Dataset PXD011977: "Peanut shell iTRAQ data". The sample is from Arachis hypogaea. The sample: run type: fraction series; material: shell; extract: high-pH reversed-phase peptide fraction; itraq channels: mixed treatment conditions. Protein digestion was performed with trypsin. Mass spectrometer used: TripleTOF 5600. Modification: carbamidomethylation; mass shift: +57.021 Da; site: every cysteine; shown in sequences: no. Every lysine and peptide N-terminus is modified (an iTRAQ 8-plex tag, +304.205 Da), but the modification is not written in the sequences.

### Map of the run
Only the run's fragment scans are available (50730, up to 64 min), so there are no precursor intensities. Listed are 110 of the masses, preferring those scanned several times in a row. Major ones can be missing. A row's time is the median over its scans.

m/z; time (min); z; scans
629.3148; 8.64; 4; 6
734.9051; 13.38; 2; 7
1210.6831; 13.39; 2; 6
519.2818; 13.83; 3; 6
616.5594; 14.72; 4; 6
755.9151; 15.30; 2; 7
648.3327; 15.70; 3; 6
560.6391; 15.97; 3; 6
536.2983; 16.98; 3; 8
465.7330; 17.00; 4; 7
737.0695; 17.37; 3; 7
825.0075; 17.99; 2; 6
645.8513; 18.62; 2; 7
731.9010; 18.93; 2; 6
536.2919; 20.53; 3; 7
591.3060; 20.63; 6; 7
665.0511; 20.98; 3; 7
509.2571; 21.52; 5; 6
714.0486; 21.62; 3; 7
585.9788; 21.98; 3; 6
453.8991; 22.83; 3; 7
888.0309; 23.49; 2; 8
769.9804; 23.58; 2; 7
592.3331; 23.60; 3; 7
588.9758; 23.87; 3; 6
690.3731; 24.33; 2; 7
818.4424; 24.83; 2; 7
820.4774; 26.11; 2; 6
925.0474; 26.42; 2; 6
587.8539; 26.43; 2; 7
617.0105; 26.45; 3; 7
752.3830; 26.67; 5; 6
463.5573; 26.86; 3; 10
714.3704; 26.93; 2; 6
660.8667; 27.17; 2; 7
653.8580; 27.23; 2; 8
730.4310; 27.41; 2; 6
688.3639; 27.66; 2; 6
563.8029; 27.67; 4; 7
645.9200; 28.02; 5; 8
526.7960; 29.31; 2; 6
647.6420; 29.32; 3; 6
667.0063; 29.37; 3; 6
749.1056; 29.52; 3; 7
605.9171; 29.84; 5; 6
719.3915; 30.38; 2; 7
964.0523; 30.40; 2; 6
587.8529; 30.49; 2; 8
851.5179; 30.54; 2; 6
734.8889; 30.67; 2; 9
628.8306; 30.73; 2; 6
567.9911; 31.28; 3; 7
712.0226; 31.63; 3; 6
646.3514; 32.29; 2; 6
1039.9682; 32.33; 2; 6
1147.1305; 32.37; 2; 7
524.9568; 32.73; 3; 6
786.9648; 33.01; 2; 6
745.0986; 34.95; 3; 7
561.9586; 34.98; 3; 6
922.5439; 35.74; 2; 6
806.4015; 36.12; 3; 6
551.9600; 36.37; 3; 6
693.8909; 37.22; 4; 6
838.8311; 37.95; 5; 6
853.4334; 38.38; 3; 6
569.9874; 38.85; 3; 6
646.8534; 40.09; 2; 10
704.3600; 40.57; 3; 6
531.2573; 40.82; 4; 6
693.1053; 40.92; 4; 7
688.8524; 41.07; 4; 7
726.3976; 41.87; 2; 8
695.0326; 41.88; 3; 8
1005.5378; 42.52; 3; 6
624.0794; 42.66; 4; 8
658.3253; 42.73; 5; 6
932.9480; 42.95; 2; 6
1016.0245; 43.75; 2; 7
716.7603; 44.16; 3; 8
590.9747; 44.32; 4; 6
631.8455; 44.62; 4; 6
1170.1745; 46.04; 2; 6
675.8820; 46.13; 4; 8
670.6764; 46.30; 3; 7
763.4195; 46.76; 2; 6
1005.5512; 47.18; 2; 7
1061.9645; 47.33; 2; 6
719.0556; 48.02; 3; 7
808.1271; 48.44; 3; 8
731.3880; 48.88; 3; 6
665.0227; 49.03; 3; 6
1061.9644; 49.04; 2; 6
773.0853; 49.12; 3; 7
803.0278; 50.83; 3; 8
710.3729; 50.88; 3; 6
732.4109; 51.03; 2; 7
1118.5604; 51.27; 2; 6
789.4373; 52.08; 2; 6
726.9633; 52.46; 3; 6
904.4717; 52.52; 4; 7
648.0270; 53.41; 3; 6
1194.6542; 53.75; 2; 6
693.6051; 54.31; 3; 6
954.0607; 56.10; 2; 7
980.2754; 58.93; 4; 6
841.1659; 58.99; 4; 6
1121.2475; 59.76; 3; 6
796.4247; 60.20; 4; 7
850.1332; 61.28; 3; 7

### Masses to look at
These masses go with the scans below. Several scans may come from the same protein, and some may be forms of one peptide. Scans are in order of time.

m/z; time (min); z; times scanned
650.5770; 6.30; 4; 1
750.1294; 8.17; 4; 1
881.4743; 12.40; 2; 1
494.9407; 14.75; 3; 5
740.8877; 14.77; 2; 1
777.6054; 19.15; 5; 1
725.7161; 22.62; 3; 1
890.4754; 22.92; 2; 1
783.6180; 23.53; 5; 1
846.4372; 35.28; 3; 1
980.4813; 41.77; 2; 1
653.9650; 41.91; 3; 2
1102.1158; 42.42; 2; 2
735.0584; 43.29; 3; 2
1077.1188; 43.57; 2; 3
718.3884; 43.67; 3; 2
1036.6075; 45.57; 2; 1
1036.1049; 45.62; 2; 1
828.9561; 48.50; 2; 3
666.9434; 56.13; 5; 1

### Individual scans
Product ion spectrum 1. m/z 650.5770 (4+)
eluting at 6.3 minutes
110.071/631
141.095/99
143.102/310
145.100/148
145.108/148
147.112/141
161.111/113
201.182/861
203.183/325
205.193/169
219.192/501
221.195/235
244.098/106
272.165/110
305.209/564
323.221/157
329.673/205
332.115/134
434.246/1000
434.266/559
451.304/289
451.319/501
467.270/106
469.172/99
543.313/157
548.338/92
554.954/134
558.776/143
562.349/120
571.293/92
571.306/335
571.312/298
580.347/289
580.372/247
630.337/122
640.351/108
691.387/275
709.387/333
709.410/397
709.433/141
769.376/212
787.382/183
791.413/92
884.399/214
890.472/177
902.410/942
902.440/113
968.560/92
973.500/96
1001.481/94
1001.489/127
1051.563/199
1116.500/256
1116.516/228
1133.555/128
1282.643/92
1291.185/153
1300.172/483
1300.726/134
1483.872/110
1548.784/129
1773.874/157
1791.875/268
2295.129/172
Proposed peptide: EHSEDVDKNEVEEK
Estimated probability: 0.99
Peak labels:
imm. H	110.071
whole tag	305.209
b3 2+	329.673
y1	451.319
a2	543.313
b9 3+	554.954
y2-H2O	562.349
b2	571.312
y2	580.372
y3-H2O	691.387
y3	709.410
b4-H2O	769.376
b4	787.382
int(DKNE)	791.413
b5-H2O	884.399
b5	902.410
b6	1001.481
b12-H2O 2+	1001.489
y6	1051.563
b7	1116.516
y7	1483.872
b8	1548.784
b10-H2O	1773.874
b10	1791.875

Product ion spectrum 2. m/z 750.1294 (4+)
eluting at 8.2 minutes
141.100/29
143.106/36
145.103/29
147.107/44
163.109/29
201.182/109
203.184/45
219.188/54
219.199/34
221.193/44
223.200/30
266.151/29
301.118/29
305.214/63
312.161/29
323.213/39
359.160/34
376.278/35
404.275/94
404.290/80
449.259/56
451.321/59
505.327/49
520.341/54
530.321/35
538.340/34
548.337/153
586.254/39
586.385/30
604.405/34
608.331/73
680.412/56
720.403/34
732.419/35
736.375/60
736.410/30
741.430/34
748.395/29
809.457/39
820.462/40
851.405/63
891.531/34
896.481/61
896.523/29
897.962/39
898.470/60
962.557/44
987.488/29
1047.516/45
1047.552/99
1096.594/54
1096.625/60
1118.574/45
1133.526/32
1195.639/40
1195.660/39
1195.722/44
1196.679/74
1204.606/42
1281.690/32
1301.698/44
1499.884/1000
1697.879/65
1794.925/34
Proposed peptide: GSVPSTNGQAPPPATAAAAPVDQPQHAR
Estimated probability: 0.90
Peak labels:
whole tag	305.214
b2	449.259
a3	520.341
b3-H2O	530.321
b3	548.337
y5	608.331
b5	732.419
y6	736.375
y7	851.405
y18 2+	897.962
y18 2+ isotope	898.470
b8-NH3	987.488
y9	1047.516
y10	1118.574
y17	1697.879
y18	1794.925

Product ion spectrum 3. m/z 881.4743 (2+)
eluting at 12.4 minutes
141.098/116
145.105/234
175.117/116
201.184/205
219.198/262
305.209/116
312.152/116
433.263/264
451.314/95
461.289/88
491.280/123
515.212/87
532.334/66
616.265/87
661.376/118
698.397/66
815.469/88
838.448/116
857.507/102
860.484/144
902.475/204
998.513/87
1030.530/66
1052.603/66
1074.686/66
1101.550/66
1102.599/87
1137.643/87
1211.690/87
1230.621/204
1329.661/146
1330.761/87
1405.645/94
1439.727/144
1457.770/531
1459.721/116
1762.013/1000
Proposed peptide: QVEAQPVVMTAER
Estimated probability: 0.99
Peak labels:
y1	175.117
whole tag	305.209
b1	433.263
b2	532.334
b3	661.376
b5	860.484
y8	902.475
y9	1030.530
y10	1101.550
b8-H2O	1137.643
y11	1230.621
y12	1329.661

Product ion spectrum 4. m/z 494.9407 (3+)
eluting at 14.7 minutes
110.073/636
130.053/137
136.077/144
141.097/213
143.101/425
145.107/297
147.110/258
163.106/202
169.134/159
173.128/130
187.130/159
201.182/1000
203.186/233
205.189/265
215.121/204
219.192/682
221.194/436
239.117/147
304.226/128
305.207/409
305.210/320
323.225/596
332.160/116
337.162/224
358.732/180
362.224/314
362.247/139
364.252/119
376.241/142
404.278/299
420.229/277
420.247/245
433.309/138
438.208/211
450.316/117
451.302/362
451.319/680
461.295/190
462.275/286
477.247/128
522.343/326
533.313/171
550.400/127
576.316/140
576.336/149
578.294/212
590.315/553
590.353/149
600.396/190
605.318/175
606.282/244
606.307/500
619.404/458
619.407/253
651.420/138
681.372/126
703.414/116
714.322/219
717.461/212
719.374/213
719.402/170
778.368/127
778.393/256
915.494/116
Proposed peptide: GVDSDLGAISSR via the M+2 peak
Estimated probability: 0.50
Peak labels:
y3-NH3	332.160
a2	433.309
b2	461.295
y4	462.275
y5	533.313
b3	576.336
y6	590.315
y7	703.414
b5	778.393

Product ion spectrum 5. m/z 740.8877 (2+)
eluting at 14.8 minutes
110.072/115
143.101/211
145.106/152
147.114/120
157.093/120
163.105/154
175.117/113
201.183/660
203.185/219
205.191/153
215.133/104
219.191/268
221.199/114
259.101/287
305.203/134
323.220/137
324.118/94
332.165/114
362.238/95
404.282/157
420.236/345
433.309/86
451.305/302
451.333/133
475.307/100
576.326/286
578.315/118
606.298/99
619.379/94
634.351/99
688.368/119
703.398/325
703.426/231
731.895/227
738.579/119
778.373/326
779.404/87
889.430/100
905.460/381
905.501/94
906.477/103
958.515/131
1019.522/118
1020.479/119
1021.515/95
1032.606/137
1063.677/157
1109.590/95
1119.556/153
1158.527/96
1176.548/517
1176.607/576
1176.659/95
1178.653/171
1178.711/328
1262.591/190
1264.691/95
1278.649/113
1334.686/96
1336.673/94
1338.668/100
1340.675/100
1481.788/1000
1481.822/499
Proposed peptide: GVDSDLGAISSR
Estimated probability: 0.99
Peak labels:
y1	175.117
b1	362.238
a2	433.309
b3	576.326
y7	703.398
prec-H2O 2+	731.895
b5	778.373
y9	905.460
b8	1019.522
y10	1020.479
y11	1119.556

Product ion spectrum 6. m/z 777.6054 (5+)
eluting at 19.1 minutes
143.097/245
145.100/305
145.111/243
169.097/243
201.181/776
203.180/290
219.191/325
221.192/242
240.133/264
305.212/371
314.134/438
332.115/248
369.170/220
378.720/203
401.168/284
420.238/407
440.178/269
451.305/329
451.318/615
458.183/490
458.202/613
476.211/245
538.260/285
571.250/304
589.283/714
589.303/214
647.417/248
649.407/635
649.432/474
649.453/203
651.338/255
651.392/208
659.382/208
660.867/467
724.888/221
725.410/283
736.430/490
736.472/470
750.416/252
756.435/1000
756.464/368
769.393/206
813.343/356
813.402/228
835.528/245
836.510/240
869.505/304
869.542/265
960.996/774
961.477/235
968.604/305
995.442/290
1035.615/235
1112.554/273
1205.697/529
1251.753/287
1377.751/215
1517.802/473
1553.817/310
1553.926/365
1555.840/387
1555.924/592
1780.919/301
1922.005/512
Proposed peptide: DKPAANNGASTSGASVPAAESDEISIVSPTK
Estimated probability: 0.60
Peak labels:
whole tag	305.212
b1	420.238
y1	451.318
y3	649.407
y5	835.528
b15-NH3 2+	960.996
y7	1035.615
b6	1205.697
b10-NH3	1517.802

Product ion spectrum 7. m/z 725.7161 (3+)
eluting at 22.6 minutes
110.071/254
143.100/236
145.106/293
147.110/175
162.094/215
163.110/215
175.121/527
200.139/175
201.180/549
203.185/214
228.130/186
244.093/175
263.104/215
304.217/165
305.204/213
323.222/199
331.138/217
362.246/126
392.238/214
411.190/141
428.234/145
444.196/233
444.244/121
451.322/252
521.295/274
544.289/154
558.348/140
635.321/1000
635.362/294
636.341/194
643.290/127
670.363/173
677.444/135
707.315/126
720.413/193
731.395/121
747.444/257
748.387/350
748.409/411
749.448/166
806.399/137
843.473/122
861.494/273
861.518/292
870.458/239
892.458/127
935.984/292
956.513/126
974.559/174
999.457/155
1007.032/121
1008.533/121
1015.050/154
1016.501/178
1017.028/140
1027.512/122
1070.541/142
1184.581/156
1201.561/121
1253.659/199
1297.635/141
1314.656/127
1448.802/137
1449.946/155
Proposed peptide: SENIILNAEAEENLRR
Estimated probability: 0.99
Peak labels:
y1	175.121
b1	392.238
y7 2+	444.244
b2	521.295
y9 2+	544.289
y4	558.348
b3	635.321
y5-NH3	670.363
a4	720.413
b4-NH3	731.395
b4	748.409
b5-H2O	843.473
b5	861.494
y7-NH3	870.458
y15 2+	892.458
b6	974.559
y8	1016.501
y9-NH3	1070.541
y10-NH3	1184.581
y11-NH3	1297.635
y11	1314.656

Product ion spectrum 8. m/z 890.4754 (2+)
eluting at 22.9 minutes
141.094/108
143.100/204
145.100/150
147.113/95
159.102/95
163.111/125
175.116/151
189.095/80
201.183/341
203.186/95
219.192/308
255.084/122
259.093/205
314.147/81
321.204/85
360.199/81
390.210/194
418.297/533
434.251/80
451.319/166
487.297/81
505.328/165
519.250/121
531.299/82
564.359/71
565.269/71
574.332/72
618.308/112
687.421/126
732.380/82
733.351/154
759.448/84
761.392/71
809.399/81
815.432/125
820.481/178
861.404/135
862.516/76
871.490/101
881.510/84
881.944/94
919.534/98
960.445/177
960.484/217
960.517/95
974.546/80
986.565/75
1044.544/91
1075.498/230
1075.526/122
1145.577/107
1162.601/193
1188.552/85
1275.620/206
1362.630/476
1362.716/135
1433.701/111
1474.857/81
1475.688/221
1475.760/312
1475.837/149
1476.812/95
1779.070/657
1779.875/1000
Proposed peptide: LSSIN(deam)VENVETNR
Estimated probability: 0.99
Peak labels:
y1	175.116
y3	390.210
b1	418.297
b2	505.328
y4	519.250
a3	564.359
y5	618.308
b4-H2O	687.421
b5	820.481
y7	861.404
prec-NH3 2+	881.944
b6	919.534
y8	960.484
y9	1075.498
b8-NH3	1145.577
y11	1275.620
y12	1362.630

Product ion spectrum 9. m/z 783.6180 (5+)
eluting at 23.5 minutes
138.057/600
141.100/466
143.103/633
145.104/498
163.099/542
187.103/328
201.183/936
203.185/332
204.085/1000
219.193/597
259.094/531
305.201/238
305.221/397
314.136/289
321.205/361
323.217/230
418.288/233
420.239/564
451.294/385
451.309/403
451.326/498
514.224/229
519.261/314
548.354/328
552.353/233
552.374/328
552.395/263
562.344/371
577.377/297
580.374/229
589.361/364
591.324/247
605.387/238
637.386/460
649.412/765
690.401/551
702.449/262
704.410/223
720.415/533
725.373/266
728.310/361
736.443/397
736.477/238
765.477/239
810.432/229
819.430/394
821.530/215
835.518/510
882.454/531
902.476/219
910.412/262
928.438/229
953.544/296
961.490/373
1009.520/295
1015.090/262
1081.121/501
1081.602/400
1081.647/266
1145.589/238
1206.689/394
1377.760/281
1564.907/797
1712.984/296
Proposed peptide: DKPAANN(deam)GASTSGASVPAVESDEISIVSPTK via the M+1 peak
Estimated probability: 0.30
Alternative assignments: DKPAAN(deam)NGASTSGASVPAVESDEISIVSPTK via the M+1 peak (0.25)
Peak labels, taking the likeliest candidate:
b1	420.239
y1	451.326
y2	552.374
y3	649.412
y4	736.443
b11-NH3 2+	810.432
y5	835.518
b13-NH3 2+	882.454
b15-NH3 2+	961.490
b8	1377.760

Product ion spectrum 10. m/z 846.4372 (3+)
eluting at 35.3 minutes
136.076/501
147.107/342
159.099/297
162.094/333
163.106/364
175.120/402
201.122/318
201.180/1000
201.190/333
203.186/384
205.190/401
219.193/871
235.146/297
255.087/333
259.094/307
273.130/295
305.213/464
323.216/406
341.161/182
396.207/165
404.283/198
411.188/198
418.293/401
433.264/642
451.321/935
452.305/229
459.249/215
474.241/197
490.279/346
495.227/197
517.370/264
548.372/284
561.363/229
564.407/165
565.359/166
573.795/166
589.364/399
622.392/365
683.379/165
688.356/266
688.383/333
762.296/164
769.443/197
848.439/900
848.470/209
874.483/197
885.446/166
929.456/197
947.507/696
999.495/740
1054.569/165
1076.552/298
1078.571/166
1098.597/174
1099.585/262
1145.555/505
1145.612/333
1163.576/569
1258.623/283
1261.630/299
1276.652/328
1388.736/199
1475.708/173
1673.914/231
Proposed peptide: QGVGSDVESIYVDDFGNK
Estimated probability: 0.99
Peak labels:
imm. Y	136.076
whole tag	305.213
b1	433.264
y1	451.321
a3	561.363
y2	565.359
b3	589.364
y3	622.392
y4	769.443
b6	848.439
b7	947.507
y6	999.495
b8	1076.552
b9-H2O	1145.555
b9	1163.576
y8	1261.630
b10	1276.652

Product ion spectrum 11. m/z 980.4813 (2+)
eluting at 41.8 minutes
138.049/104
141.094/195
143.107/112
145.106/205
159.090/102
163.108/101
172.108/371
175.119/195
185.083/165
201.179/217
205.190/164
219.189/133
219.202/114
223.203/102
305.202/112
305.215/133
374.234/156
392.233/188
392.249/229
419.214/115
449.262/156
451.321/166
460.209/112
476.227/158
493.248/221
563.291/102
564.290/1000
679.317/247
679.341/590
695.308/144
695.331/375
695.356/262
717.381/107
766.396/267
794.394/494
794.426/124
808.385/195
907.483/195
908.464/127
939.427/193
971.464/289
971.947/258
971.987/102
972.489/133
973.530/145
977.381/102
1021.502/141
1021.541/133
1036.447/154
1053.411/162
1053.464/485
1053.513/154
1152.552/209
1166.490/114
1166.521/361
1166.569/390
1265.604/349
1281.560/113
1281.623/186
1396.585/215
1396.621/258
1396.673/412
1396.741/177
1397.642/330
Proposed peptide: SGDMVINMEWGNFR
Estimated probability: 0.99
Peak labels:
imm. W	159.090
y1	175.119
whole tag	305.215
b1	392.249
b2	449.262
y4-NH3	476.227
y4	493.248
b3	564.290
y5	679.341
b4	695.331
b5	794.394
y6	808.385
b6	907.483
y7	939.427
prec-H2O 2+	971.464
prec-NH3 2+	971.947
b7	1021.541
y8-NH3	1036.447
y8	1053.464
b8	1152.552
y9	1166.521
y10	1265.604
b9	1281.623
y11	1396.673

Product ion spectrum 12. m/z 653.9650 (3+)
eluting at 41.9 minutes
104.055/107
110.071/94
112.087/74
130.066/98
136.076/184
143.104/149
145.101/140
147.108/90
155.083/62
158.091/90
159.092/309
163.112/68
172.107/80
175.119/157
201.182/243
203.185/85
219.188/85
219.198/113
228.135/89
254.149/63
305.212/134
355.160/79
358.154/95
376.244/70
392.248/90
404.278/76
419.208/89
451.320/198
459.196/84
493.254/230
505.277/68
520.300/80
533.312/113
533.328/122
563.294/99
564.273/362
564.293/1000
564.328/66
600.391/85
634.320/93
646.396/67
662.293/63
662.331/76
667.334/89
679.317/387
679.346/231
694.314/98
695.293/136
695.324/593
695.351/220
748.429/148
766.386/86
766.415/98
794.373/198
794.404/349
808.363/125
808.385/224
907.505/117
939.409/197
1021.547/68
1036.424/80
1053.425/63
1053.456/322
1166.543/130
Same neutral mass as scan 11, at another charge and at about the same time. Recurring here: scan 11's b4, b5, b7, y1, y4, y7, y8 and y9.
Proposed peptide: SGDMVINMEWGNFR
Estimated probability: 0.99
Peak labels:
imm. M	104.055
imm. R-NH3	112.087
y1-NH3	158.091
imm. W	159.092
y1	175.119
int(IN)	228.135
whole tag	305.212
int(WGN)	358.154
b1	392.248
y3-NH3	419.208
y4	493.254
b3	564.293
y5-NH3	662.293
b4	695.324
b5	794.404
y6	808.363
y7	939.409
b7	1021.547
y8-NH3	1036.424
y8	1053.456
y9	1166.543

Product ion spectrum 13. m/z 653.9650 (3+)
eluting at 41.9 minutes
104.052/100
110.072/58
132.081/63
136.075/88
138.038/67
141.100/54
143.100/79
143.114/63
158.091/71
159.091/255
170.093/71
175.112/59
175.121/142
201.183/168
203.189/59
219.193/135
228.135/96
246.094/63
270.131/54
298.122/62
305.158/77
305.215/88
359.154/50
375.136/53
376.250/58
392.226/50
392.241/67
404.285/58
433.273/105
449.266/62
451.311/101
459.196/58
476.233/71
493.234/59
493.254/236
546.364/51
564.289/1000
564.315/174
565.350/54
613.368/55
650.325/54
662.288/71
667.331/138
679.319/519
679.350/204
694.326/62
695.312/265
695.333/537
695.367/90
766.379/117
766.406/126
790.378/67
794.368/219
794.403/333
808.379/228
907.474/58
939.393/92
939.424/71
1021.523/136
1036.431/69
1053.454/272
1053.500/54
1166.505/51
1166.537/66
Same precursor as scan 12 and at about the same time. The peaks in common include that scan's b4, b5, y1, y4, y6, y7, y8 and y9.
Proposed peptide: SGDMVINMEWGNFR
Estimated probability: 0.99
Peak labels:
imm. M	104.052
y1-NH3	158.091
imm. W	159.091
y1	175.121
int(IN)	228.135
y2-NH3	305.158
b1	392.241
b2	449.266
y4-NH3	476.233
y4	493.254
b3	564.289
y5	679.319
b4	695.333
a5	766.406
y6-H2O	790.378
b5	794.403
y6	808.379
b6	907.474
y7	939.424
b7	1021.523
y8-NH3	1036.431
y8	1053.454
y9	1166.537

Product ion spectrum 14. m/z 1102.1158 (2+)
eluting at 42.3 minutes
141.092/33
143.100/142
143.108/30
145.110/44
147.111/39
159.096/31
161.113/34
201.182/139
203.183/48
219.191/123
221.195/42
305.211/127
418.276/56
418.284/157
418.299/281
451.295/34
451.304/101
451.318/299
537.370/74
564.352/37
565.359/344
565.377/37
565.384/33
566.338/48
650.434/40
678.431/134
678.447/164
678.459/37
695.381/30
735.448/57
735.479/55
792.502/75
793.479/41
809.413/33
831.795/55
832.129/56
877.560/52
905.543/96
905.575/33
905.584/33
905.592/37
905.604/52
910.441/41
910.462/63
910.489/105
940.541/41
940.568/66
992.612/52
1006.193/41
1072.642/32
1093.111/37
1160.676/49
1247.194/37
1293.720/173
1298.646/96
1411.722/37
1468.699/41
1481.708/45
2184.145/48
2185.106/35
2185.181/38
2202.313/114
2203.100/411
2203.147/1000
Proposed peptide: LFIGGISWDTNEDK
Estimated probability: 0.99
Peak labels:
whole tag	305.211
b1	418.299
y1	451.318
a2	537.370
b2	565.359
y2	566.338
b3	678.447
y3	695.381
b4	735.479
b5	792.502
b6	905.575
y5	910.489
b7	992.612
prec-H2O 2+	1093.111
b8-H2O	1160.676
b9	1293.720
y9	1411.722
y10	1468.699

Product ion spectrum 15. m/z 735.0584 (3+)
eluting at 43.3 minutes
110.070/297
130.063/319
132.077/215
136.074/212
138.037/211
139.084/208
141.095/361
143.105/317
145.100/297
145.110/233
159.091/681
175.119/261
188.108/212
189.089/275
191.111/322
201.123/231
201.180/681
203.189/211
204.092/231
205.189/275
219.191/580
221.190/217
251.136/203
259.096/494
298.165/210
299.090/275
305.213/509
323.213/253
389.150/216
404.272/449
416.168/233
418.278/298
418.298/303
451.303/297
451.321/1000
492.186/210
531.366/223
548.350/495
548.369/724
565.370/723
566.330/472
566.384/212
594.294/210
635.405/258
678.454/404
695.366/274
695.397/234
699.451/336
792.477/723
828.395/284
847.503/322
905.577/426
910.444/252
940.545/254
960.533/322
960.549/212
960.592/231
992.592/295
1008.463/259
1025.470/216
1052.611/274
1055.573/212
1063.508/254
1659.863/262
Same neutral mass as scan 14, at another charge. The peaks in common include scan 14's b1, b2, b3, b6, b7, y1 and y3.
Proposed peptide: LFIGGISWDTNEDK
Estimated probability: 0.99
Peak labels:
imm. W	159.091
whole tag	305.213
int(SWD)	389.150
b1	418.298
y1	451.321
b2	565.370
b3	678.454
y3	695.397
b6	905.577
b7	992.592
y6-NH3	1008.463

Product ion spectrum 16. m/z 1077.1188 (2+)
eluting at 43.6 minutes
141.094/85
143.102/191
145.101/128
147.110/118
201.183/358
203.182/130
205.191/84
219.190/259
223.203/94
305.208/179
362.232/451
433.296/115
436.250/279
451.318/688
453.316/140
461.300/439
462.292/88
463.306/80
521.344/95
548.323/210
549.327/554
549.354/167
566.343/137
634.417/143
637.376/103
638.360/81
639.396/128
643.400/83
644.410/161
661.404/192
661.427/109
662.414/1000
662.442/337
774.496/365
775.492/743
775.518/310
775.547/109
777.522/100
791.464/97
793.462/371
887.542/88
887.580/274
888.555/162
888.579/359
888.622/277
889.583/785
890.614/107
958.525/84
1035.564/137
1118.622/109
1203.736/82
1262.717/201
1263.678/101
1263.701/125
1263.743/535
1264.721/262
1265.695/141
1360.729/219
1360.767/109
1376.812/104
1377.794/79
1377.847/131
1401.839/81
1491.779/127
Proposed peptide: MLLMPVEPFEPNK
Estimated probability: 0.99
Peak labels:
whole tag	305.208
b1	436.250
y1	451.318
a2	521.344
y2-NH3	548.323
b2	549.327
a3	634.417
b3-H2O	644.410
b3	662.414
y4	791.464
b4	793.462
y6	1035.564
b7	1118.622
y8	1263.678
y9	1360.729
b10	1491.779

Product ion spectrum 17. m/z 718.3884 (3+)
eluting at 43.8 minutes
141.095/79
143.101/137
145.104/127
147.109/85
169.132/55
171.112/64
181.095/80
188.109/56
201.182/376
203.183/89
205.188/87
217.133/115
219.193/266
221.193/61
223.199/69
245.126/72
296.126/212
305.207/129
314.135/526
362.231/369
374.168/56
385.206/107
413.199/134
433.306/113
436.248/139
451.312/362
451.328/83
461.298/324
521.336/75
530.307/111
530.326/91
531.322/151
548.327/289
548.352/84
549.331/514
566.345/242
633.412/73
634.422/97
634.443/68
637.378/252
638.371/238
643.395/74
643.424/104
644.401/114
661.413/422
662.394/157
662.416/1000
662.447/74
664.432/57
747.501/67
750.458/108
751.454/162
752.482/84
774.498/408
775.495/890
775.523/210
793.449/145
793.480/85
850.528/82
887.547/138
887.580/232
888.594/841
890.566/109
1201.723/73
Same neutral mass as scan 16, at another charge and at about the same time. Recurring here: that scan's b1, b2, b3, b4 and y1.
Proposed peptide: MLLMPVEPFEPNK
Estimated probability: 0.90
Peak labels:
whole tag	305.207
int(EPF)	374.168
y1-H2O	433.306
b1	436.248
y1	451.312
a2	521.336
b2-H2O	531.322
y2-NH3	548.327
b2	549.331
a3	634.422
b3-H2O	644.401
b3	662.416
b4	793.449

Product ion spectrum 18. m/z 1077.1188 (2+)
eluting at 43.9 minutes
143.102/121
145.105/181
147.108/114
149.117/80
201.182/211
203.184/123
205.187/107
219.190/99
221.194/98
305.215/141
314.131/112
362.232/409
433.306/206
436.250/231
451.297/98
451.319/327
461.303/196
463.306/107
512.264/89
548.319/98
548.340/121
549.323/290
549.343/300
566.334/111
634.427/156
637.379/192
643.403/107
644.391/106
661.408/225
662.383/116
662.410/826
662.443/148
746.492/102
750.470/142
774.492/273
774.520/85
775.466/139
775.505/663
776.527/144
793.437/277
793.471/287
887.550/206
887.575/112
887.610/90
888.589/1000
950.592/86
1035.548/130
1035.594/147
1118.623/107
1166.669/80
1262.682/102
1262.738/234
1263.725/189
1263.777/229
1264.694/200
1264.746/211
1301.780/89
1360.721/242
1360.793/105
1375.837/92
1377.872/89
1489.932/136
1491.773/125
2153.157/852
The same precursor as scan 16 and at about the same time. Shared peaks include scan 16's b1, b3, b4, b7, b10, y1 and y9.
Proposed peptide: MLLMPVEPFEPNK
Estimated probability: 0.99
Peak labels:
y1-H2O	433.306
b1	436.250
y1	451.319
y2-NH3	548.340
b2	549.343
a3	634.427
b3	662.410
b4-H2O	775.466
b4	793.471
y6	1035.594
b7	1118.623
y9	1360.721
b10	1491.773

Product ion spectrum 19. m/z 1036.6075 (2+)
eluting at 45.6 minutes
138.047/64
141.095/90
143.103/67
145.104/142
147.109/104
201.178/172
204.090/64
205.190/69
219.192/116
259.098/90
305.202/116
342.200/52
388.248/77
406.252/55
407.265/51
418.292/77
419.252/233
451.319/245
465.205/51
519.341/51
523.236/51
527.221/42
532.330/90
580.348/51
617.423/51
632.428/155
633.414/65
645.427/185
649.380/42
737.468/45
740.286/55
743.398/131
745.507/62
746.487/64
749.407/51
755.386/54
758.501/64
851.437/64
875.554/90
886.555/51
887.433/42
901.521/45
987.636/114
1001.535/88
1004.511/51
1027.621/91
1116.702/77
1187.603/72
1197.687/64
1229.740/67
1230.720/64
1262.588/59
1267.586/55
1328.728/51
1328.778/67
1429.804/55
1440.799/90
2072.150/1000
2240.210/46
Proposed peptide: TLLLELQNVYEK via the M+1 peak
Estimated probability: 0.60
Alternative assignments: TLLLELQN(deam)VYEK (0.25); TLLLELQ(deam)NVYEK (0.05)
Peak labels, taking the likeliest candidate:
b1	406.252
y1	451.319
b2	519.341
b3	632.428
b4	745.507
b6	987.636
prec-NH3 2+	1027.621
y7	1197.687
b8	1229.740

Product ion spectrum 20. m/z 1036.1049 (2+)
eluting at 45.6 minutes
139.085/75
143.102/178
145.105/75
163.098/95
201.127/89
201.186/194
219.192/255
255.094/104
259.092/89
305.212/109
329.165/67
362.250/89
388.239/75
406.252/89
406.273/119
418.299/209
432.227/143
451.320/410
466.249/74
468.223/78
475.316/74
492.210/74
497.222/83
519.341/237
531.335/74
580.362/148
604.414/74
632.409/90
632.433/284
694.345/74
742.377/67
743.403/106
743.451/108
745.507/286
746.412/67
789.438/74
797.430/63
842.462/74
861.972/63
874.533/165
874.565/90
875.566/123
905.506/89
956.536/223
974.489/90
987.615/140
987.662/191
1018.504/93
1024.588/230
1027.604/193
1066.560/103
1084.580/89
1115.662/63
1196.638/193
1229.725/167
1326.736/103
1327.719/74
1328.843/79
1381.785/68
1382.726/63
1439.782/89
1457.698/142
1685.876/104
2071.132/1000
Proposed peptide: TLLLELQNVYEK
Estimated probability: 0.99
Peak labels:
whole tag	305.212
b1	406.252
y1	451.320
b2	519.341
y2	580.362
b3	632.433
b4	745.507
b5	874.565
y5	956.536
prec-NH3 2+	1027.604
y6	1084.580
b8	1229.725
y8	1326.736
y9	1439.782

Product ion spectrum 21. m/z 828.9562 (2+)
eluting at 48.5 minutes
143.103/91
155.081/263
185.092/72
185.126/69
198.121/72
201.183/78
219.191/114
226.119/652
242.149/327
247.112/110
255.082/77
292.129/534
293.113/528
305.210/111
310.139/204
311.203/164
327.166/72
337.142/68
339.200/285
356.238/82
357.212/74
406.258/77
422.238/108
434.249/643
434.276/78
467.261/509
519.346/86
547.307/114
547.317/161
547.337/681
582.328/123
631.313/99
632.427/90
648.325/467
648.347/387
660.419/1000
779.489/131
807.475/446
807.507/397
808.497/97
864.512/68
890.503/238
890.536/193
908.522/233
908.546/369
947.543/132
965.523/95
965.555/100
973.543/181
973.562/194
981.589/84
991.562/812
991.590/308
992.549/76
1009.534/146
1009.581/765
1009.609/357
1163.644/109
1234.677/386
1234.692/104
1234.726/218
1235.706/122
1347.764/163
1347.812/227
Proposed peptide: ELLFTTPGALQY
Estimated probability: 0.99
Peak labels:
int(PG)	155.081
int(AL)	185.126
int(PGA)	226.119
int(LQ)	242.149
y2-H2O	292.129
y2-NH3	293.113
whole tag	305.210
y2	310.139
int(TPGA)	327.166
int(PGAL)	339.200
a1	406.258
b1	434.249
int(PGALQ)	467.261
a2	519.346
b2	547.337
y6-NH3	631.313
a3	632.427
y6	648.325
b3	660.419
a4	779.489
b4	807.507
b5-H2O	890.536
b5	908.546
a6	981.589
b6-H2O	991.590
b6	1009.581
b8	1163.644
b9	1234.692
b10	1347.764

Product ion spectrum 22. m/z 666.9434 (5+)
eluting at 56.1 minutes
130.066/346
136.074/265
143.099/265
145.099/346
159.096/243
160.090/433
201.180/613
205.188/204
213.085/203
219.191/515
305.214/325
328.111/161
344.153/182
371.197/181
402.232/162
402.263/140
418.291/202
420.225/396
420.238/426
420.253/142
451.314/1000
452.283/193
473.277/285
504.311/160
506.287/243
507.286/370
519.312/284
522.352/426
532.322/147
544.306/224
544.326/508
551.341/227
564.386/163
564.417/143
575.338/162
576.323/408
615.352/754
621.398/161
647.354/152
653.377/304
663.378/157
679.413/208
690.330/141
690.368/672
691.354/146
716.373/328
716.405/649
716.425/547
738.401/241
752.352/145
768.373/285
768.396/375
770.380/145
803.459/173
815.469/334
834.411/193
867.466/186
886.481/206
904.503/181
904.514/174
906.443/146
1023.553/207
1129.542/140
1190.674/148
Proposed peptide: DVGNLTFDKDDQLAVEFVTAAANIR
Estimated probability: 0.99
Peak labels:
whole tag	305.214
b1	420.238
y4	473.277
b2	519.312
y5	544.326
b3	576.323
y6	615.352
b4	690.368
y7	716.405
b5	803.459
y8	815.469
b6-H2O	886.481
b6	904.503
y11	1190.674

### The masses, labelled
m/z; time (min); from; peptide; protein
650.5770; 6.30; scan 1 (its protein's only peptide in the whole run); EHSEDVDKNEVEEK; RanBD1 domain-containing protein (A0A445CIJ3) (rests on one peptide)
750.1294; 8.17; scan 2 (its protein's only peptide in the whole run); GSVPSTNGQAPPPATAAAAPVDQPQHAR; Nucleobase-ascorbate transporter (A0A445AAF0) (rests on one peptide)
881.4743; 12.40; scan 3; QVEAQPVVMTAER; 26S proteasome non-ATPase regulatory subunit 5 (A0A445DYF3)
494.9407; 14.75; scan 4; GVDSDLGAISSR via the M+2 peak (uncertain); 26S proteasome non-ATPase regulatory subunit 5 (A0A445DYF3), if the peptide is right
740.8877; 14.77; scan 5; GVDSDLGAISSR; 26S proteasome non-ATPase regulatory subunit 5 (A0A445DYF3)
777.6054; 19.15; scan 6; DKPAANNGASTSGASVPAAESDEISIVSPTK (uncertain); a variant or close relative of SUMO-activating enzyme subunit (A0A444XYY5), if the peptide is right
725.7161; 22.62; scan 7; SENIILNAEAEENLRR; 26S proteasome non-ATPase regulatory subunit 5 (A0A445DYF3)
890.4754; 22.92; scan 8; LSSIN(deam)VENVETNR; Fructose-bisphosphate aldolase (T2B9M0)
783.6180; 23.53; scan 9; DKPAANN(deam)GASTSGASVPAVESDEISIVSPTK via the M+1 peak (only a guess); SUMO-activating enzyme subunit (A0A444XYY5), if the peptide is right
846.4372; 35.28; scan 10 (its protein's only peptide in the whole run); QGVGSDVESIYVDDFGNK; ent-kaurene monooxygenase (A0A445CIT2) (rests on one peptide)
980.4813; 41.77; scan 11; SGDMVINMEWGNFR; Phosphotransferase (A0A445DXW4)
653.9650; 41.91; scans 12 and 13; SGDMVINMEWGNFR; Phosphotransferase (A0A445DXW4)
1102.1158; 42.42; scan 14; LFIGGISWDTNEDK; Heterogeneous nuclear ribonucleoprotein (A0A444XQW6)
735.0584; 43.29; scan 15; LFIGGISWDTNEDK; Heterogeneous nuclear ribonucleoprotein (A0A444XQW6)
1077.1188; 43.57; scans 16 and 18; MLLMPVEPFEPNK; SUMO-activating enzyme subunit (A0A444XYY5)
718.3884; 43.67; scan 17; MLLMPVEPFEPNK; SUMO-activating enzyme subunit (A0A444XYY5)
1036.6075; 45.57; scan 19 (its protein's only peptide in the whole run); TLLLELQNVYEK via the M+1 peak (modification uncertain); TOG domain-containing protein (A0A444Z259) (rests on one peptide)
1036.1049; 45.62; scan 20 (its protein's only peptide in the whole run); TLLLELQNVYEK; TOG domain-containing protein (A0A444Z259) (rests on one peptide)
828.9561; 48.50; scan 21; ELLFTTPGALQY; Fructose-bisphosphate aldolase (T2B9M0)
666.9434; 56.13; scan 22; DVGNLTFDKDDQLAVEFVTAAANIR; SUMO-activating enzyme subunit (A0A444XYY5)

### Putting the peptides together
- Scans 3, 5 and 7: 3 peptides of 26S proteasome non-ATPase regulatory subunit 5 (Ahy_A03g014604, A0A445DYF3). These scans cover residues 169-180, 382-397 and 515-527 of its 528 residues. Scan 4 may belong here too.
- Scans 8 and 21: 2 peptides of Fructose-bisphosphate aldolase (Ahy_A07g032979, T2B9M0). These scans cover residues 40-52 and 57-68 of its 358 residues.
- Scans 16, 17, 18 and 22: 2 peptides of SUMO-activating enzyme subunit (Ahy_B08g089835, A0A444XYY5). These scans cover residues 371-395 and 516-528 of its 733 residues. Scans 6 and 9 may belong here too.